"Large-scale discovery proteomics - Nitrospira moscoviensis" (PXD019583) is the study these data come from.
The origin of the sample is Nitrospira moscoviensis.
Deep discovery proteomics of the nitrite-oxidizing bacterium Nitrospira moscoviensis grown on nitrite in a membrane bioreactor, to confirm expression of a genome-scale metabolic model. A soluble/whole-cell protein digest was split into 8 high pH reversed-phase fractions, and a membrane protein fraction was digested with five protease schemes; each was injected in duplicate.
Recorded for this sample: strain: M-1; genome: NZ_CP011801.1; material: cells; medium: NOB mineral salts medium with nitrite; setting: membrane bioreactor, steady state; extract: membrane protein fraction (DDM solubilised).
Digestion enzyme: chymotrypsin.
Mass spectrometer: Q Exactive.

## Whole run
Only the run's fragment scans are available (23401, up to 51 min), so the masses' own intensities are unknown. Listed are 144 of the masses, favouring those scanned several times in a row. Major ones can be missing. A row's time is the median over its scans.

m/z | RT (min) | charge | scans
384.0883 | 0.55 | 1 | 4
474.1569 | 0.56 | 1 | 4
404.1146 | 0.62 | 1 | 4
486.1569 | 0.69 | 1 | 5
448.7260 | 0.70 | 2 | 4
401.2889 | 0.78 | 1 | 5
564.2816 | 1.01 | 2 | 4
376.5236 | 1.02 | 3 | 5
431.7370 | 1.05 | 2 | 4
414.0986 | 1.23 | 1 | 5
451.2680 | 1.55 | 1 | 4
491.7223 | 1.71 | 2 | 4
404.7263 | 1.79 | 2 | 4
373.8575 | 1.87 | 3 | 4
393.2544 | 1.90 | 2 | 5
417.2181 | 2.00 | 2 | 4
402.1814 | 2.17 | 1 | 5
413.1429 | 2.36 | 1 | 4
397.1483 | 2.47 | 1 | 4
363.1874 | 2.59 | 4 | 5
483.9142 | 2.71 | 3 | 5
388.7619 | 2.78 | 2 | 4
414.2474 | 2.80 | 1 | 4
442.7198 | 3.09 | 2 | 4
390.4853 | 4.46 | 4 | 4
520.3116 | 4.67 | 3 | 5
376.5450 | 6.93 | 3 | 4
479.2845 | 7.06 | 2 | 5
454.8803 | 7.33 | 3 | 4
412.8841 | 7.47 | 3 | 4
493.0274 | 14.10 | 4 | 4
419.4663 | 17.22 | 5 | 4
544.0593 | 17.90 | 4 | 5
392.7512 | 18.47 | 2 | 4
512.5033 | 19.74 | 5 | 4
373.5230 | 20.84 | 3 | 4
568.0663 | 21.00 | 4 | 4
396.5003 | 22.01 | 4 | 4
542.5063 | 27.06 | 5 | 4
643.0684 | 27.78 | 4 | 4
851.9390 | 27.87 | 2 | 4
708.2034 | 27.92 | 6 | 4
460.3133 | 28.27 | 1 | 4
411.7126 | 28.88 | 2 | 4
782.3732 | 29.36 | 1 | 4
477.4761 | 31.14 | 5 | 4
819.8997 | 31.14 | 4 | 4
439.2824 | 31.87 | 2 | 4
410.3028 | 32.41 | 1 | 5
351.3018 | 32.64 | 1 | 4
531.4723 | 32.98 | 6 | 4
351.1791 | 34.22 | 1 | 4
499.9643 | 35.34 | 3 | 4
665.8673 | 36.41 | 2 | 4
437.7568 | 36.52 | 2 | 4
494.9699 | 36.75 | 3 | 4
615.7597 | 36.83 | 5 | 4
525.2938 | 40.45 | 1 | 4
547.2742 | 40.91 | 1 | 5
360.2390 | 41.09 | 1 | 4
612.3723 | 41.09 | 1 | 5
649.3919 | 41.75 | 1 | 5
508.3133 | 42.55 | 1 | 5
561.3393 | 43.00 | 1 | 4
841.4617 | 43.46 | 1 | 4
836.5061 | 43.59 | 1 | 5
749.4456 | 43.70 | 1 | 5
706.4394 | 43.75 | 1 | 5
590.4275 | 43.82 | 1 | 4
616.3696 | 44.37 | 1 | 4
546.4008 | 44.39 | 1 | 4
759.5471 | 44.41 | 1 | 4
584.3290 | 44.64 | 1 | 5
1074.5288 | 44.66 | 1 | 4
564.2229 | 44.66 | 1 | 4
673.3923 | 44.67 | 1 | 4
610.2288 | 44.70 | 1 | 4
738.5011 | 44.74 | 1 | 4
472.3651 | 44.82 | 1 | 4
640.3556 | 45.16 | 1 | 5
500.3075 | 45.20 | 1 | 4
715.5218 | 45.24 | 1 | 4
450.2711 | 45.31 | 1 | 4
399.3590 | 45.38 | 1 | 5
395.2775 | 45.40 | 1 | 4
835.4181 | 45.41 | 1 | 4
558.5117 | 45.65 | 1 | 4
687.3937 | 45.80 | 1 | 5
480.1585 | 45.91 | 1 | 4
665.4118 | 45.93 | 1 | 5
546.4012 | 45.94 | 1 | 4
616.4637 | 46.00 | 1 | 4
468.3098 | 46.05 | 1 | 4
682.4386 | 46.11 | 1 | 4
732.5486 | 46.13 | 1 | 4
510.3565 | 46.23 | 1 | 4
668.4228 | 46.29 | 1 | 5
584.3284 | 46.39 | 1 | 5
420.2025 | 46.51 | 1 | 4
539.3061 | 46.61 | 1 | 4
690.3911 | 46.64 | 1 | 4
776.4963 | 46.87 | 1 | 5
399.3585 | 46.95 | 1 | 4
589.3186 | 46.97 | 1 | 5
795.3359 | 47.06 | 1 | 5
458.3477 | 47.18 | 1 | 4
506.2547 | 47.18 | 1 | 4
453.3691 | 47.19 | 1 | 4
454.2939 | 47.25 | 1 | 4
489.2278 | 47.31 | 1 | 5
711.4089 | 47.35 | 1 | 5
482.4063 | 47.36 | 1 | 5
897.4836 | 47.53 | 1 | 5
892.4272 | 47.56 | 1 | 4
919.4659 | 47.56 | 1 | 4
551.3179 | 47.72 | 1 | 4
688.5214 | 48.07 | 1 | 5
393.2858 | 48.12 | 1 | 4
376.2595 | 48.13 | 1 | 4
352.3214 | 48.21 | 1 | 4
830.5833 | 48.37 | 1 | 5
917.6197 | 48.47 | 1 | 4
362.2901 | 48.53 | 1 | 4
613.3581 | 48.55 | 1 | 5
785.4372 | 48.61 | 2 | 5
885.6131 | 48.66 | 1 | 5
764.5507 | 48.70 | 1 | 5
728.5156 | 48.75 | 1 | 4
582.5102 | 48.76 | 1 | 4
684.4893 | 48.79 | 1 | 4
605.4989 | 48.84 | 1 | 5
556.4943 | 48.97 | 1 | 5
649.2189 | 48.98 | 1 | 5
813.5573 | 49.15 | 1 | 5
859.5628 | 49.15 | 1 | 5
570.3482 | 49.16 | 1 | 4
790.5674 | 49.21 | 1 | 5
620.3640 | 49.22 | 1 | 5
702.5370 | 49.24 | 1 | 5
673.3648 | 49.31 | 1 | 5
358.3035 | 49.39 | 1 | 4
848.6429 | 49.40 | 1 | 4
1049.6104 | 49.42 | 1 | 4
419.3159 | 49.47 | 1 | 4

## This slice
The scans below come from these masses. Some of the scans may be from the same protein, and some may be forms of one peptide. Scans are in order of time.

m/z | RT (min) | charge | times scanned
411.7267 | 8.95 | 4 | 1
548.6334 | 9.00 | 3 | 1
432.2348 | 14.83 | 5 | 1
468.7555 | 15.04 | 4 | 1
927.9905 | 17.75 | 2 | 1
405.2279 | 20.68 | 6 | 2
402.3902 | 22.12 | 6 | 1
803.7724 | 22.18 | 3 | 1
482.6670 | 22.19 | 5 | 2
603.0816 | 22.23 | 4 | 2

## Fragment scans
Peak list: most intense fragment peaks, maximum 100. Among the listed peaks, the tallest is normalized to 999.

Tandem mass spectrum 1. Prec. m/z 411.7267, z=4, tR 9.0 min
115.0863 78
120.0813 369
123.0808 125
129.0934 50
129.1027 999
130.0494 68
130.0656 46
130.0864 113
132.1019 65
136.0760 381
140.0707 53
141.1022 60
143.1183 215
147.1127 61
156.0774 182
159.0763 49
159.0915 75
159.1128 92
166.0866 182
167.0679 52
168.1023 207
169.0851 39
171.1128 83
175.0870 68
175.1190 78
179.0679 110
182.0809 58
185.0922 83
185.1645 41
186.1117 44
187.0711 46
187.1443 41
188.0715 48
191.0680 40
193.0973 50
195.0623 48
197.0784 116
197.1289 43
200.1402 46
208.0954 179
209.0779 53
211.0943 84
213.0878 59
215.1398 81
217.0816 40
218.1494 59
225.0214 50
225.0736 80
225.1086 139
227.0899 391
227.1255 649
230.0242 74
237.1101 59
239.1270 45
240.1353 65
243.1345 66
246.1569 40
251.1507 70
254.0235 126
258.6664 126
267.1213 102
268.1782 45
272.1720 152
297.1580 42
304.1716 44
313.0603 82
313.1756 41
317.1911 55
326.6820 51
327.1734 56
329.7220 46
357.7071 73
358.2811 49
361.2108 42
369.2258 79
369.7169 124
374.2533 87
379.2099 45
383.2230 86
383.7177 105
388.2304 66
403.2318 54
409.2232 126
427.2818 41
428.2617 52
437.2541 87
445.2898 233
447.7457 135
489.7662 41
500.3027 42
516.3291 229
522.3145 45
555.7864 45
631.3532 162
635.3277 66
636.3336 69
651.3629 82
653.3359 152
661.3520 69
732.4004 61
Candidate peptides:
#1 QKRAGELETDAARAK	0.99
Source protein: OmpA-like domain-containing protein (NITMOv2_2507, A0A0K2GD97)
Assignments:
| m/z | ion |
|---|---|
| 129.1027 | y1-18 |
| 130.0864 | y1-17 |
| 147.1127 | y1 |
| 200.1402 | y2-18 |
| 218.1494 | y2 |
| 240.1353 | b2-17 |
| 258.6664 | y5^2 |
| 326.6820 | b6-18^2 |
| 327.1734 | b6-17^2 |
| 374.2533 | y3 |
| 383.2230 | b7-18^2 |
| 383.7177 | b7-17^2 |
| 428.2617 | y4-17 |
| 445.2898 | y4 |
| 447.7457 | b8-18^2 |
| 516.3291 | y5 |
| 555.7864 | b10-18^2 |
| 631.3532 | y6 |
| 653.3359 | b6-17 |
| 732.4004 | y7 |

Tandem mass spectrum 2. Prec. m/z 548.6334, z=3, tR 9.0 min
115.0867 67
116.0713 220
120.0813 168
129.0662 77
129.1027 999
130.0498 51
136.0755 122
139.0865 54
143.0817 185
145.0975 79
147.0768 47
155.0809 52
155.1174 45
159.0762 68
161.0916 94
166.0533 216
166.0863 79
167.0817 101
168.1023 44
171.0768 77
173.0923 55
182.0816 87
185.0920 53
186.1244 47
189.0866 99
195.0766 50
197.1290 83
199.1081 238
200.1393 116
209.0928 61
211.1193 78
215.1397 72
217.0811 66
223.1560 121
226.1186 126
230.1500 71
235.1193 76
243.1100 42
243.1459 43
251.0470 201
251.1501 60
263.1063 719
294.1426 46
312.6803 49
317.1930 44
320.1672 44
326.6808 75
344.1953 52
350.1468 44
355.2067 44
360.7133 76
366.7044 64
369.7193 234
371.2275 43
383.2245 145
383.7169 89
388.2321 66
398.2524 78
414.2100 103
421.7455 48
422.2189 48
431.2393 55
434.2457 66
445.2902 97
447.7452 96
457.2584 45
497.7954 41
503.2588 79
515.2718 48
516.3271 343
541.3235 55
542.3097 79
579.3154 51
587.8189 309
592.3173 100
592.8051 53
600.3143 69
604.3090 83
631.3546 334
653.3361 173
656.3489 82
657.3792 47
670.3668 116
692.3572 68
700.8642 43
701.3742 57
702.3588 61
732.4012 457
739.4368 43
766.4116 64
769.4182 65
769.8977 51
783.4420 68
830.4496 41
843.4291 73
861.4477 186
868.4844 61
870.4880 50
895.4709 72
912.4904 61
The same neutral mass as scan 1, in a different charge state and at about the same time. Recurring here: that scan's y4, y5, y6 and y7.
Candidate peptides:
#1 QKRAGELETDAARAK	0.99
Source protein: OmpA-like domain-containing protein (NITMOv2_2507, A0A0K2GD97)
Assignments:
| m/z | ion |
|---|---|
| 129.1027 | y1-18 |
| 200.1393 | y2-18 |
| 326.6808 | b6-18^2 |
| 366.7044 | y7^2 |
| 383.2245 | b7-18^2 |
| 383.7169 | b7-17^2 |
| 414.2100 | internal RAGE |
| 422.2189 | y8-18^2 |
| 445.2902 | y4 |
| 447.7452 | b8-18^2 |
| 516.3271 | y5 |
| 541.3235 | b5 |
| 631.3546 | y6 |
| 653.3361 | b6-17 |
| 670.3668 | b6 |
| 732.4012 | y7 |
| 783.4420 | b7 |
| 843.4291 | y8-18 |
| 861.4477 | y8 |
| 895.4709 | b8-17 |
| 912.4904 | b8 |

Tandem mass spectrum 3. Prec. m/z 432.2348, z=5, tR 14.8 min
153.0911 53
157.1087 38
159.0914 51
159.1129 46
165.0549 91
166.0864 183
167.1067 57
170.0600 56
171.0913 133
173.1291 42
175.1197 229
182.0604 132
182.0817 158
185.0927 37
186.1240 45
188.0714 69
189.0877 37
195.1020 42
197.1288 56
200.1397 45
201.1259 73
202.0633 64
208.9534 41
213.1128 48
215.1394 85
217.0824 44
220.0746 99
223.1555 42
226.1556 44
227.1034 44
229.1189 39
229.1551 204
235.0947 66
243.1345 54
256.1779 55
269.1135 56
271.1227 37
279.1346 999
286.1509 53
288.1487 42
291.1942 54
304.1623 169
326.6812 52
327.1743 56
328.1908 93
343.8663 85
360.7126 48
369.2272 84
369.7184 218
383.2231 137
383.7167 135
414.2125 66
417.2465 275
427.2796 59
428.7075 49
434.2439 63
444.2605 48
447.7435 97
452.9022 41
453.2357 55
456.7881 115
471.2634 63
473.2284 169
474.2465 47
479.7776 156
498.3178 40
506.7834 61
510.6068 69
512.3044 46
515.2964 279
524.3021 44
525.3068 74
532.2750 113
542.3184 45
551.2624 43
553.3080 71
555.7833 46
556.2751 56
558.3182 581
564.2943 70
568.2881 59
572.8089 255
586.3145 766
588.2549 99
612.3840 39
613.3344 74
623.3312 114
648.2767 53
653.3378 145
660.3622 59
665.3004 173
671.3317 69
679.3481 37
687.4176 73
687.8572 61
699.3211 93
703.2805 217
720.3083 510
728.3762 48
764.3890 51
Candidate peptides:
#1 QKRAGELETDAARAKDLER	0.99
Source protein: OmpA-like domain-containing protein (NITMOv2_2507, A0A0K2GD97)
Assignments:
| m/z | ion |
|---|---|
| 157.1087 | y1-18 |
| 175.1197 | y1 |
| 286.1509 | y2-18 |
| 304.1623 | y2 |
| 326.6812 | b6-18^2 |
| 327.1743 | b6-17^2 |
| 343.8663 | y9^3 |
| 383.2231 | b7-18^2 |
| 383.7167 | b7-17^2 |
| 414.2125 | internal RAGE |
| 417.2465 | y3 |
| 427.2796 | internal ARAK |
| 444.2605 | y7^2 |
| 447.7435 | b8-18^2 |
| 471.2634 | y8-17^2 |
| 473.2284 | internal ELET |
| 479.7776 | y8^2 |
| 506.7834 | y9-17^2 |
| 515.2964 | y9^2 |
| 524.3021 | b5-17 |
| 532.2750 | y4 |
| 555.7833 | b10-18^2 |
| 556.2751 | b10-17^2 |
| 564.2943 | y10-17^2 |
| 572.8089 | y10^2 |
| 623.3312 | y11^2 |
| 653.3378 | b6-17 |
| 679.3481 | y12-17^2 |
| 687.8572 | y12^2 |

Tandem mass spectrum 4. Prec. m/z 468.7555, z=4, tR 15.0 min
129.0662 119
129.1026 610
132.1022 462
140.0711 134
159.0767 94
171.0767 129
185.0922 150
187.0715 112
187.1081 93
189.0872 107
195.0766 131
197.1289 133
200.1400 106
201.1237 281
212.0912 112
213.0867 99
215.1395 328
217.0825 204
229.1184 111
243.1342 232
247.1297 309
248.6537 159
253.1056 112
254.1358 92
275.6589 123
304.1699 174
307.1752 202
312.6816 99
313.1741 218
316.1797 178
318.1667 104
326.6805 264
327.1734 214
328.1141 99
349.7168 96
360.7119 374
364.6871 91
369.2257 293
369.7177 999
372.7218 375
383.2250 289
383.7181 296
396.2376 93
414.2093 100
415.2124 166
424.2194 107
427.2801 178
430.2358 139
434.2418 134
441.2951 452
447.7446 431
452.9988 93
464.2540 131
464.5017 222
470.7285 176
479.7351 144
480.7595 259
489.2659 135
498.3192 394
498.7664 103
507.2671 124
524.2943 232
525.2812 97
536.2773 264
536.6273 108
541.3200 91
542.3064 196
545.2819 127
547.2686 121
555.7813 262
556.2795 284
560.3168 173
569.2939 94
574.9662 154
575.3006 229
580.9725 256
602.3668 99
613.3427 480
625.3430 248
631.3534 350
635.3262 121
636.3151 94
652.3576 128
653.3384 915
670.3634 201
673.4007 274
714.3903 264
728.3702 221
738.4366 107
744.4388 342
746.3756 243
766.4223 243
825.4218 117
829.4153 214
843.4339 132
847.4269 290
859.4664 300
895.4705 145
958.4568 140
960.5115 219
Relative to scan 2, the neutral mass is about 228.11 Da heavier. The peaks in common include that scan's b5 and b6. Shifted by that mass, divided by the ion's charge: that scan's y4 to 673.4007 (y6 here), y5 to 744.4388 (y7 here), y6 to 859.4664 (y8 here), y7 to 960.5115 (y9 here), y7^2 to 480.7595 (y9^2 here).
Candidate peptides:
#1 QKRAGELETDAARAKDL	0.99
Source protein: OmpA-like domain-containing protein (NITMOv2_2507, A0A0K2GD97)
Assignments:
| m/z | ion |
|---|---|
| 132.1022 | y1 |
| 229.1184 | y2-18 |
| 247.1297 | y2 |
| 326.6805 | b6-18^2 |
| 327.1734 | b6-17^2 |
| 372.7218 | y7^2 |
| 383.2250 | b7-18^2 |
| 383.7181 | b7-17^2 |
| 396.2376 | b3-17 |
| 414.2093 | internal RAGE |
| 424.2194 | b12^3 |
| 427.2801 | internal ARAK |
| 430.2358 | y8^2 |
| 447.7446 | b8-18^2 |
| 464.2540 | p-18^4 |
| 464.5017 | p-17^4 |
| 480.7595 | y9^2 |
| 524.2943 | b5-17 |
| 536.2773 | y10-18^2 |
| 541.3200 | b5 |
| 545.2819 | y10^2 |
| 555.7813 | b10-18^2 |
| 556.2795 | b10-17^2 |
| 580.9725 | b16^3 |
| 602.3668 | y5 |
| 652.3576 | b6-18 |
| 653.3384 | b6-17 |
| 670.3634 | b6 |
| 673.4007 | y6 |
| 744.4388 | y7 |
| 766.4223 | b7-17 |
| 859.4664 | y8 |
| 895.4705 | b8-17 |
| 960.5115 | y9 |

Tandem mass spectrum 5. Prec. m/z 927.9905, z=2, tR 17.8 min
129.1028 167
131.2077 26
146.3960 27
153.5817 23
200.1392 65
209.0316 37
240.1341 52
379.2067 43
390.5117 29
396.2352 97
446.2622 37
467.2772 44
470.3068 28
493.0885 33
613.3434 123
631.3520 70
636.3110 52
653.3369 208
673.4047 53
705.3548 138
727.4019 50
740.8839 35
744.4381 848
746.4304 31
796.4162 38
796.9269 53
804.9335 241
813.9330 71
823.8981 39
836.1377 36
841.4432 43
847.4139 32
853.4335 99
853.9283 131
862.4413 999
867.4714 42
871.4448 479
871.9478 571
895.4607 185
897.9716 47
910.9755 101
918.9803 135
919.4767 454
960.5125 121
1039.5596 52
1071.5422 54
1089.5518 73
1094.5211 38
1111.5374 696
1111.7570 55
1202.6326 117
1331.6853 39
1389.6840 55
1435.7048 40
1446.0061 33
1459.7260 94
Against scan 4, this peptide measures about 17.03 Da lighter. Recurring here: that scan's y6, y7 and y9. Shifted by that mass: that scan's b6 to 653.3369.
Candidate peptides:
#1 [-17.0265]-QKRAGELETDAARAKDL	0.99
Source protein: OmpA-like domain-containing protein (NITMOv2_2507, A0A0K2GD97)
Assignments:
| m/z | ion |
|---|---|
| 200.1392 | internal AK |
| 240.1341 | b2 |
| 379.2067 | b3-17 |
| 396.2352 | b3 |
| 446.2622 | y4 |
| 467.2772 | b4 |
| 636.3110 | b6-17 |
| 653.3369 | b6 |
| 673.4047 | y6 |
| 705.3548 | b13^2 |
| 727.4019 | y7-17 |
| 740.8839 | b14^2 |
| 744.4381 | y7 |
| 796.4162 | b15-17^2 |
| 804.9335 | b15^2 |
| 841.4432 | y8-18 |
| 853.4335 | b16-18^2 |
| 853.9283 | b16-17^2 |
| 862.4413 | b16^2 |
| 867.4714 | a8 |
| 895.4607 | b8 |
| 918.9803 | p-18^2 |
| 919.4767 | p-17^2 |
| 960.5125 | y9 |
| 1071.5422 | y10-18 |
| 1089.5518 | y10 |
| 1094.5211 | b10-17 |
| 1111.5374 | b10 |
| 1202.6326 | y11 |
| 1331.6853 | y12 |
| 1459.7260 | y14 |

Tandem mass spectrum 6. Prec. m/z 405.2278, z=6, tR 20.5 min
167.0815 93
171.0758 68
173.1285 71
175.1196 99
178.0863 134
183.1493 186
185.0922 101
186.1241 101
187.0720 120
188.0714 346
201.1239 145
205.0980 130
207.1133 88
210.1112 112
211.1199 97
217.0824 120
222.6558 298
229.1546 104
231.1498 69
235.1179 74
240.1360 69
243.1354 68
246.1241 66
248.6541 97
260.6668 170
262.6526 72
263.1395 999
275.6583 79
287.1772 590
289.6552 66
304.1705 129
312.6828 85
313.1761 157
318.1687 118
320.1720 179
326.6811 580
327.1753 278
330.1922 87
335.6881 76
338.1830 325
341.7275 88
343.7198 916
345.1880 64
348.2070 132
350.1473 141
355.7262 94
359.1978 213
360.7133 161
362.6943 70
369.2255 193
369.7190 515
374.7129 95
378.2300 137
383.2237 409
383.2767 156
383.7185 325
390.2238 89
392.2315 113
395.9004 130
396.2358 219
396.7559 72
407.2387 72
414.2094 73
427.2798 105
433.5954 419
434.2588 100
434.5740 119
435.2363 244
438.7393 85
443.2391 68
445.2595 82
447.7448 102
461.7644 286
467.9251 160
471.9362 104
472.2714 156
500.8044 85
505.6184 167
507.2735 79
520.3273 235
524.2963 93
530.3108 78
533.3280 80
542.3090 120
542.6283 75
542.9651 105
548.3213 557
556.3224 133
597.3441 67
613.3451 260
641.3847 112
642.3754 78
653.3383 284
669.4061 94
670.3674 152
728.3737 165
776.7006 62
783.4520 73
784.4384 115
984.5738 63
Candidate peptides:
#1 QKRAGELETDAARAKDLERRL	0.99
Source protein: OmpA-like domain-containing protein (NITMOv2_2507, A0A0K2GD97)
Assignments:
| m/z | ion |
|---|---|
| 222.6558 | y3^2 |
| 240.1360 | b2-17 |
| 262.6526 | b5-17^2 |
| 287.1772 | y4^2 |
| 326.6811 | b6-18^2 |
| 327.1753 | b6-17^2 |
| 335.6881 | b6^2 |
| 343.7198 | y5^2 |
| 383.2237 | b7-18^2 |
| 383.7185 | b7-17^2 |
| 392.2315 | b7^2 |
| 396.2358 | b3-17 |
| 414.2094 | internal RAGE |
| 427.2798 | y3-17 |
| 433.5954 | y11^3 |
| 447.7448 | b8-18^2 |
| 471.9362 | y12^3 |
| 472.2714 | y12^3 M+1 |
| 500.8044 | y8^2 |
| 505.6184 | y13^3 |
| 507.2735 | b9^2 |
| 524.2963 | b5-17 |
| 542.6283 | b15^3 |
| 542.9651 | b15^3 M+1 |
| 556.3224 | y4-17 |
| 641.3847 | y11-17^2 |
| 653.3383 | b6-17 |
| 669.4061 | y5-17 |
| 670.3674 | b6 |
| 783.4520 | b7 |
| 784.4384 | y6-17 |

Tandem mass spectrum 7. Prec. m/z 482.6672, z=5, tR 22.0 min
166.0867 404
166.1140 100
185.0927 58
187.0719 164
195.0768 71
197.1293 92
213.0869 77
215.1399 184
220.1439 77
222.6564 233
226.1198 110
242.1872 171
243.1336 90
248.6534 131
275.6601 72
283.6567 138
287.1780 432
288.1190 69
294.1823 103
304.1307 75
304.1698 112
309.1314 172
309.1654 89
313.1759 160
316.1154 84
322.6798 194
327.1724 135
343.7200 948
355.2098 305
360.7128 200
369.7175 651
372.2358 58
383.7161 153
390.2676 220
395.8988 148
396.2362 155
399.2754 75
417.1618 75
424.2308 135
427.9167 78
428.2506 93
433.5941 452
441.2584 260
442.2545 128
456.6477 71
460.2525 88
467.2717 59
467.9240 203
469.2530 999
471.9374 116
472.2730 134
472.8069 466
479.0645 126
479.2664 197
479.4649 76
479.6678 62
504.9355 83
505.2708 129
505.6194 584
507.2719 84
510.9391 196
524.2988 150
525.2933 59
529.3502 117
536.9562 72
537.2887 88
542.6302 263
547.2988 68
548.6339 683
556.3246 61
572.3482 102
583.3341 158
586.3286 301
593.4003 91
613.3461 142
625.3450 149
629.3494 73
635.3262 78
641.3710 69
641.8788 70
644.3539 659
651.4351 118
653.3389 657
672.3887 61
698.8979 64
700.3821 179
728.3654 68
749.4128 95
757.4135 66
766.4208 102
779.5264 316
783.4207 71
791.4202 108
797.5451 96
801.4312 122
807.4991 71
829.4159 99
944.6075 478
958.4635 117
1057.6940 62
Relative to scan 6, this peptide measures about 17.02 Da lighter. Recurring here: scan 6's y3^2, y4^2, y5^2, y11^3, y12^3 and y13^3. Shifted by that mass, divided by the ion's charge: that scan's b6 to 653.3389, b6^2 to 327.1724, b7 to 766.4208, b7^2 to 383.7161, b15^3 to 536.9562.
Candidate peptides:
#1 [-17.0265]-QKRAGELETDAARAKDLERRL	0.99
Source protein: OmpA-like domain-containing protein (NITMOv2_2507, A0A0K2GD97)
Assignments:
| m/z | ion |
|---|---|
| 222.6564 | y3^2 |
| 287.1780 | y4^2 |
| 288.1190 | internal TDA |
| 327.1724 | b6^2 |
| 343.7200 | y5^2 |
| 383.7161 | b7^2 |
| 396.2362 | b3 |
| 417.1618 | internal ETDA |
| 428.2506 | internal AKDL |
| 433.5941 | y11^3 |
| 442.2545 | internal ERR |
| 467.2717 | b4 |
| 471.9374 | y12^3 |
| 472.2730 | y12^3 M+1 |
| 479.0645 | p-18^5 |
| 479.2664 | p-18^5 M+1 |
| 479.4649 | p-18^5 M+2 |
| 479.6678 | p-18^5 M+3 |
| 505.6194 | y13^3 |
| 507.2719 | b5-17 |
| 524.2988 | b5 |
| 536.9562 | b15^3 |
| 537.2887 | b15^3 M+1 |
| 548.6339 | y14^3 |
| 556.3246 | y4-17 |
| 586.3286 | y15^3 |
| 625.3450 | a6 |
| 629.3494 | y16^3 |
| 635.3262 | b6-18 |
| 641.3710 | y11-17^2 |
| 641.8788 | y11-17^2 M+1 |
| 653.3389 | b6 |
| 749.4128 | y13-17^2 |
| 766.4208 | b7 |

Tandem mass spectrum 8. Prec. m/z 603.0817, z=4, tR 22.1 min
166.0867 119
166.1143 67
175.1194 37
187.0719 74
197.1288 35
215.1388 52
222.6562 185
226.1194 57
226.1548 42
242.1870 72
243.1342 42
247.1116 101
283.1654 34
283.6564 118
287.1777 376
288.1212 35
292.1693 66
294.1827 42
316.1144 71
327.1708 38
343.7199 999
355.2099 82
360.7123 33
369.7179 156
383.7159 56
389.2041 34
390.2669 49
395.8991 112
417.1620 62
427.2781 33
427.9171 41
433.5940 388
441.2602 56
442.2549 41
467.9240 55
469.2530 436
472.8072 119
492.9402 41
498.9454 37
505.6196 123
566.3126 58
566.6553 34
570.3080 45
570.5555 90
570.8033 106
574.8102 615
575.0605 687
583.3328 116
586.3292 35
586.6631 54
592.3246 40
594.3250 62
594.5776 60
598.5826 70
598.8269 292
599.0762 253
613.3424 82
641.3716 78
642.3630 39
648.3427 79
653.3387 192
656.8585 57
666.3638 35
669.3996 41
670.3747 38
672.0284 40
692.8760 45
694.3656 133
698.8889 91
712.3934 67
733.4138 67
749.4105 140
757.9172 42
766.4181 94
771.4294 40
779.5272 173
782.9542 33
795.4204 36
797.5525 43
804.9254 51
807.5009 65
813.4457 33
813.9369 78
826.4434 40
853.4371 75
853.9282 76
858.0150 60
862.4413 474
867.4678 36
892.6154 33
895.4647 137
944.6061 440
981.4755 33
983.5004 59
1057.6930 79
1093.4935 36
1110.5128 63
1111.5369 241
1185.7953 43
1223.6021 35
The same neutral mass as scan 7, in a different charge state and at about the same time. Shared peaks include that scan's b7, b7^2, y3^2, y4^2, y5^2, y11^3, y13^3 and y15^3.
Candidate peptides:
#1 [-17.0265]-QKRAGELETDAARAKDLERRL	0.99
Source protein: OmpA-like domain-containing protein (NITMOv2_2507, A0A0K2GD97)
Assignments:
| m/z | ion |
|---|---|
| 187.0719 | internal GE |
| 215.1388 | internal EL-28 |
| 222.6562 | y3^2 |
| 243.1342 | internal EL |
| 287.1777 | y4^2 |
| 288.1212 | internal TDA |
| 327.1708 | b6^2 |
| 343.7199 | y5^2 |
| 383.7159 | b7^2 |
| 417.1620 | internal ETDA |
| 427.2781 | y3-17 |
| 433.5940 | y11^3 |
| 442.2549 | internal ERR |
| 505.6196 | y13^3 |
| 586.3292 | y15^3 |
| 586.6631 | y15^3 M+1 |
| 598.5826 | p-18^4 |
| 598.8269 | p-17^4 |
| 599.0762 | p-17^4 M+1 |
| 641.3716 | y11-17^2 |
| 648.3427 | y17^3 |
| 653.3387 | b6 |
| 669.3996 | y5-17 |
| 672.0284 | y18^3 |
| 698.8889 | y12-17^2 |
| 749.4105 | y13-17^2 |
| 757.9172 | y13^2 |
| 766.4181 | b7 |
| 804.9254 | b15^2 |
| 813.4457 | y14-18^2 |
| 813.9369 | y14-17^2 |
| 853.4371 | b16-18^2 |
| 853.9282 | b16-17^2 |
| 862.4413 | b16^2 |
| 867.4678 | a8 |
| 895.4647 | b8 |
| 983.5004 | b18^2 |
| 1111.5369 | b10 |

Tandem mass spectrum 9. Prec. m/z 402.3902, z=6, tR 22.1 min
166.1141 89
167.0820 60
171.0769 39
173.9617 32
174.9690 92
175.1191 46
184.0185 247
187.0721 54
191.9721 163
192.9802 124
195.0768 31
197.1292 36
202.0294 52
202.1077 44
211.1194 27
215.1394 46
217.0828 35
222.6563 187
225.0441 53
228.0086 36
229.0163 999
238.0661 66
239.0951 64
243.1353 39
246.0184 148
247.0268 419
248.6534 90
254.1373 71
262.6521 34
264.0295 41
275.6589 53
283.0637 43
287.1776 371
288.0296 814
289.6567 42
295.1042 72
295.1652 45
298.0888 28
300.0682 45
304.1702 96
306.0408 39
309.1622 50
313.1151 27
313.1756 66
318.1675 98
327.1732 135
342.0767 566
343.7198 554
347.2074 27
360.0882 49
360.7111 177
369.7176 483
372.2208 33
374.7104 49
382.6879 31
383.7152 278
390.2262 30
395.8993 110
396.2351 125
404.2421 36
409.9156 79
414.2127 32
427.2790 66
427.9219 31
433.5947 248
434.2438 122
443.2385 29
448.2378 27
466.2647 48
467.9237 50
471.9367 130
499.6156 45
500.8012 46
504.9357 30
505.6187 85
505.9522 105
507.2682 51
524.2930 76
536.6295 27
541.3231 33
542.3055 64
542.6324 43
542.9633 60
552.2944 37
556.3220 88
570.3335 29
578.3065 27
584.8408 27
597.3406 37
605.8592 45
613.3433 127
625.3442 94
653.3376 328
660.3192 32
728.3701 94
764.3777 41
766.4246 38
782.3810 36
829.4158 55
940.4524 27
Same neutral mass as scan 8, in a different charge state and at about the same time. Recurring here: scan 8's b6^2, b7, b7^2, y3^2, y4^2, y5^2, y11^3 and y13^3.
Candidate peptides:
#1 [-17.0265]-QKRAGELETDAARAKDLERRL	0.99
Source protein: OmpA-like domain-containing protein (NITMOv2_2507, A0A0K2GD97)
Assignments:
| m/z | ion |
|---|---|
| 222.6563 | y3^2 |
| 254.1373 | b5-17^2 |
| 262.6521 | b5^2 |
| 287.1776 | y4^2 |
| 318.1675 | b6-18^2 |
| 327.1732 | b6^2 |
| 343.7198 | y5^2 |
| 374.7104 | b7-18^2 |
| 383.7152 | b7^2 |
| 396.2351 | b3 |
| 409.9156 | y10^3 |
| 414.2127 | internal RAGE |
| 427.2790 | y3-17 |
| 433.5947 | y11^3 |
| 448.2378 | b8^2 |
| 471.9367 | y12^3 |
| 500.8012 | y8^2 |
| 505.6187 | y13^3 |
| 505.9522 | y13^3 M+1 |
| 507.2682 | b5-17 |
| 524.2930 | b5 |
| 556.3220 | y4-17 |
| 570.3335 | y9-17^2 |
| 605.8592 | y10-17^2 |
| 625.3442 | a6 |
| 653.3376 | b6 |
| 766.4246 | b7 |

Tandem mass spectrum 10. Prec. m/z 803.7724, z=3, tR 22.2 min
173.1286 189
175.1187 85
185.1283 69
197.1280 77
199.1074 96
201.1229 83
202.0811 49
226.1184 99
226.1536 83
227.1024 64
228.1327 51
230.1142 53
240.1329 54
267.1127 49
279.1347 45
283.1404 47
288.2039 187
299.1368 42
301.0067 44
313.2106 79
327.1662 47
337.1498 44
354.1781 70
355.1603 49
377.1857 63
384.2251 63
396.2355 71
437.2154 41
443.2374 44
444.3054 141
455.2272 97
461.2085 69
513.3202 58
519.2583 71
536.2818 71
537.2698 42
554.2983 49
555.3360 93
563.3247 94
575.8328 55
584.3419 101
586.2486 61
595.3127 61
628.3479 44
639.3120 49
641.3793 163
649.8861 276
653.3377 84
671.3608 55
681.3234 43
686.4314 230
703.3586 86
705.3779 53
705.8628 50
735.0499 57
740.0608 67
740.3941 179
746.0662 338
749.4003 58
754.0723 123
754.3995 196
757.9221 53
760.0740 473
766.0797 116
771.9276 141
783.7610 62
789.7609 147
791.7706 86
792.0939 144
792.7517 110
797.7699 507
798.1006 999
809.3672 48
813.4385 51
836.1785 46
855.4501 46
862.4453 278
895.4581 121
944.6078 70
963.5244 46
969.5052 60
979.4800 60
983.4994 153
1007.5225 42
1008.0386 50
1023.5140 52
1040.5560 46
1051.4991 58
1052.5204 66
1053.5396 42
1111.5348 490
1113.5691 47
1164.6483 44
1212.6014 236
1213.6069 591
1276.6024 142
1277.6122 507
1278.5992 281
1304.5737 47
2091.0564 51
Same neutral mass as scan 9, at another charge and at about the same time. The peaks in common include scan 9's b3, b6 and b6^2.
Candidate peptides:
#1 [-17.0265]-QKRAGELETDAARAKDLERRL	0.90
Source protein: OmpA-like domain-containing protein (NITMOv2_2507, A0A0K2GD97)
Assignments:
| m/z | ion |
|---|---|
| 240.1329 | b2 |
| 288.2039 | y2 |
| 327.1662 | b6^2 |
| 396.2355 | b3 |
| 444.3054 | y3 |
| 555.3360 | y4-18 |
| 641.3793 | y11-17^2 |
| 649.8861 | y11^2 |
| 653.3377 | b6 |
| 686.4314 | y5 |
| 749.4003 | b7-17 |
| 757.9221 | y13^2 |
| 797.7699 | p-18^3 |
| 798.1006 | p-17^3 |
| 813.4385 | y14-18^2 |
| 862.4453 | b16^2 |
| 895.4581 | b8 |
| 963.5244 | y17-17^2 |
| 979.4800 | b9-17 |
| 983.4994 | b18^2 |
| 1007.5225 | y18^2 |
| 1111.5348 | b10 |

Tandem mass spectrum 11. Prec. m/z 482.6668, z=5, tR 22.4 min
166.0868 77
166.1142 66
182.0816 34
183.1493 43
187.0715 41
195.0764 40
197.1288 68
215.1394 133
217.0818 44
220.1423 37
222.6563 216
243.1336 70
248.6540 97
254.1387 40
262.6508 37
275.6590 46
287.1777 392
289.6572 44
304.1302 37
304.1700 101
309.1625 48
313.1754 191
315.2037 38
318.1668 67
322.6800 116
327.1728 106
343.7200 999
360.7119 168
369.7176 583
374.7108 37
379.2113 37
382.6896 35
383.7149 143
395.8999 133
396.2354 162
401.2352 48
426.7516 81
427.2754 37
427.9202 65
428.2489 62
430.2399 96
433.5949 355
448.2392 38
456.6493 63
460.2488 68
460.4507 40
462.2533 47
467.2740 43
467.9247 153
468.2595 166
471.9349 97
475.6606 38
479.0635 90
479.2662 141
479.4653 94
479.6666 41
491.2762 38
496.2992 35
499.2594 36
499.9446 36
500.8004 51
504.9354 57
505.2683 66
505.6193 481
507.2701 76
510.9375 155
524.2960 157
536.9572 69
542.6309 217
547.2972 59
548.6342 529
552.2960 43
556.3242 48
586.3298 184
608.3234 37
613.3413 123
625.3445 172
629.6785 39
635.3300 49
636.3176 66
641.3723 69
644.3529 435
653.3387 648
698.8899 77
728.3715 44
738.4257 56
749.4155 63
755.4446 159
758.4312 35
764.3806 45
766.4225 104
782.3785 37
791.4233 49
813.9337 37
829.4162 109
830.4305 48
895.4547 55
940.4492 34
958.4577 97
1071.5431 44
The same neutral mass as scan 8, in a different charge state and at about the same time. Shared peaks include scan 8's b7, b7^2, y3^2, y4^2, y5^2, y11^3, y13^3 and y15^3.
Candidate peptides:
#1 [-17.0265]-QKRAGELETDAARAKDLERRL	0.99
Source protein: OmpA-like domain-containing protein (NITMOv2_2507, A0A0K2GD97)
Assignments:
| m/z | ion |
|---|---|
| 187.0715 | internal GE |
| 215.1394 | internal EL-28 |
| 217.0818 | internal TD |
| 222.6563 | y3^2 |
| 243.1336 | internal EL |
| 254.1387 | b5-17^2 |
| 262.6508 | b5^2 |
| 287.1777 | y4^2 |
| 318.1668 | b6-18^2 |
| 327.1728 | b6^2 |
| 343.7200 | y5^2 |
| 374.7108 | b7-18^2 |
| 379.2113 | b3-17 |
| 383.7149 | b7^2 |
| 396.2354 | b3 |
| 401.2352 | y6^2 |
| 427.2754 | y3-17 |
| 428.2489 | internal AKDL |
| 433.5949 | y11^3 |
| 448.2392 | b8^2 |
| 467.2740 | b4 |
| 471.9349 | y12^3 |
| 479.0635 | p-18^5 |
| 479.2662 | p-17^5 |
| 479.4653 | p-17^5 M+1 |
| 479.6666 | p-17^5 M+2 |
| 496.2992 | a5 |
| 500.8004 | y8^2 |
| 505.6193 | y13^3 |
| 507.2701 | b5-17 |
| 524.2960 | b5 |
| 536.9572 | b15^3 |
| 548.6342 | y14^3 |
| 556.3242 | y4-17 |
| 586.3298 | y15^3 |
| 625.3445 | a6 |
| 635.3300 | b6-18 |
| 636.3176 | b6-17 |
| 641.3723 | y11-17^2 |
| 653.3387 | b6 |
| 698.8899 | y12-17^2 |
| 738.4257 | a7 |
| 749.4155 | y13-17^2 |
| 766.4225 | b7 |
| 813.9337 | y14-17^2 |

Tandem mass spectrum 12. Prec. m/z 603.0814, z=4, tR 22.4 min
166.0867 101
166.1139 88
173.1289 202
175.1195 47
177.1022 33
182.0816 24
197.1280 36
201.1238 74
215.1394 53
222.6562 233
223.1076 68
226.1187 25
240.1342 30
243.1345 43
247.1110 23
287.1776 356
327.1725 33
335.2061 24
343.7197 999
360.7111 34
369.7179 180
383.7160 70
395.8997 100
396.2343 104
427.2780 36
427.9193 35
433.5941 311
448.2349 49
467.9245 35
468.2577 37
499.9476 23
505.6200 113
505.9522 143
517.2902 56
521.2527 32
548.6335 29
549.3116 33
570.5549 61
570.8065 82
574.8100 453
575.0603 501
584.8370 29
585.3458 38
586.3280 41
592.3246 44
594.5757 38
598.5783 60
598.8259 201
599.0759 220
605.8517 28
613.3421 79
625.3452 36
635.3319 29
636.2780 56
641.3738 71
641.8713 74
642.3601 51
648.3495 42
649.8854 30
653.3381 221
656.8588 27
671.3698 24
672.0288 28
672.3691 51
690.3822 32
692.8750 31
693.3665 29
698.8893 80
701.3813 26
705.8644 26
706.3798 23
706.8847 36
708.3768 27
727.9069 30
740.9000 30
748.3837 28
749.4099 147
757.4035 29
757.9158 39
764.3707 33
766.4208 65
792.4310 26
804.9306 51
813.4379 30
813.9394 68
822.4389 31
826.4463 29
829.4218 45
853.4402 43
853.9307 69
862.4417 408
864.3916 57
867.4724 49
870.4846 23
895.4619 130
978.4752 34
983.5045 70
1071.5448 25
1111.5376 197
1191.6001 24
Same neutral mass as scan 9, in a different charge state and at about the same time. Shared peaks include that scan's b7, b7^2, b8^2, y3^2, y4^2, y5^2, y11^3 and y13^3.
Candidate peptides:
#1 [-17.0265]-QKRAGELETDAARAKDLERRL	0.99
Source protein: OmpA-like domain-containing protein (NITMOv2_2507, A0A0K2GD97)
Assignments:
| m/z | ion |
|---|---|
| 215.1394 | internal EL-28 |
| 222.6562 | y3^2 |
| 223.1076 | b2-17 |
| 240.1342 | b2 |
| 243.1345 | internal EL |
| 287.1776 | y4^2 |
| 327.1725 | b6^2 |
| 335.2061 | y5-17^2 |
| 343.7197 | y5^2 |
| 383.7160 | b7^2 |
| 396.2343 | b3 |
| 427.2780 | y3-17 |
| 433.5941 | y11^3 |
| 448.2349 | b8^2 |
| 505.6200 | y13^3 |
| 505.9522 | y13^3 M+1 |
| 548.6335 | y14^3 |
| 586.3280 | y15^3 |
| 598.5783 | p-18^4 |
| 598.8259 | p-17^4 |
| 599.0759 | p-17^4 M+1 |
| 605.8517 | y10-17^2 |
| 625.3452 | a6 |
| 635.3319 | b6-18 |
| 641.3738 | y11-17^2 |
| 641.8713 | y11-17^2 M+1 |
| 648.3495 | y17^3 |
| 649.8854 | y11^2 |
| 653.3381 | b6 |
| 672.0288 | y18^3 |
| 672.3691 | y18^3 M+1 |
| 698.8893 | y12-17^2 |
| 749.4099 | y13-17^2 |
| 766.4208 | b7 |
| 804.9306 | b15^2 |
| 813.4379 | y14-18^2 |
| 813.9394 | y14-17^2 |
| 822.4389 | y14^2 |
| 853.4402 | b16-18^2 |
| 853.9307 | b16-17^2 |
| 862.4417 | b16^2 |
| 867.4724 | a8 |
| 895.4619 | b8 |
| 983.5045 | b18^2 |
| 1111.5376 | b10 |

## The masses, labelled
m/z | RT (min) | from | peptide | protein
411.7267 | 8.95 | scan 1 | QKRAGELETDAARAK | OmpA-like domain-containing protein (A0A0K2GD97)
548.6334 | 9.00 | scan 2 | QKRAGELETDAARAK | OmpA-like domain-containing protein (A0A0K2GD97)
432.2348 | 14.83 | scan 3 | QKRAGELETDAARAKDLER | OmpA-like domain-containing protein (A0A0K2GD97)
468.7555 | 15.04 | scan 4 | QKRAGELETDAARAKDL | OmpA-like domain-containing protein (A0A0K2GD97)
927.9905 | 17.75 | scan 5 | [-17.0265]-QKRAGELETDAARAKDL | OmpA-like domain-containing protein (A0A0K2GD97)
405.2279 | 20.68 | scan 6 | QKRAGELETDAARAKDLERRL | OmpA-like domain-containing protein (A0A0K2GD97)
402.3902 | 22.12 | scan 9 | [-17.0265]-QKRAGELETDAARAKDLERRL | OmpA-like domain-containing protein (A0A0K2GD97)
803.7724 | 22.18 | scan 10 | [-17.0265]-QKRAGELETDAARAKDLERRL | OmpA-like domain-containing protein (A0A0K2GD97)
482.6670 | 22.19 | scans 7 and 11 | [-17.0265]-QKRAGELETDAARAKDLERRL | OmpA-like domain-containing protein (A0A0K2GD97)
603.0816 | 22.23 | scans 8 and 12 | [-17.0265]-QKRAGELETDAARAKDLERRL | OmpA-like domain-containing protein (A0A0K2GD97)

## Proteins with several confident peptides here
- Scans 1, 2, 3, 4, 5, 6, 7, 8, 9, 10, 11 and 12: 4 peptides of OmpA-like domain-containing protein (NITMOv2_2507, A0A0K2GD97). These scans cover residues 219-239 of its 513 residues.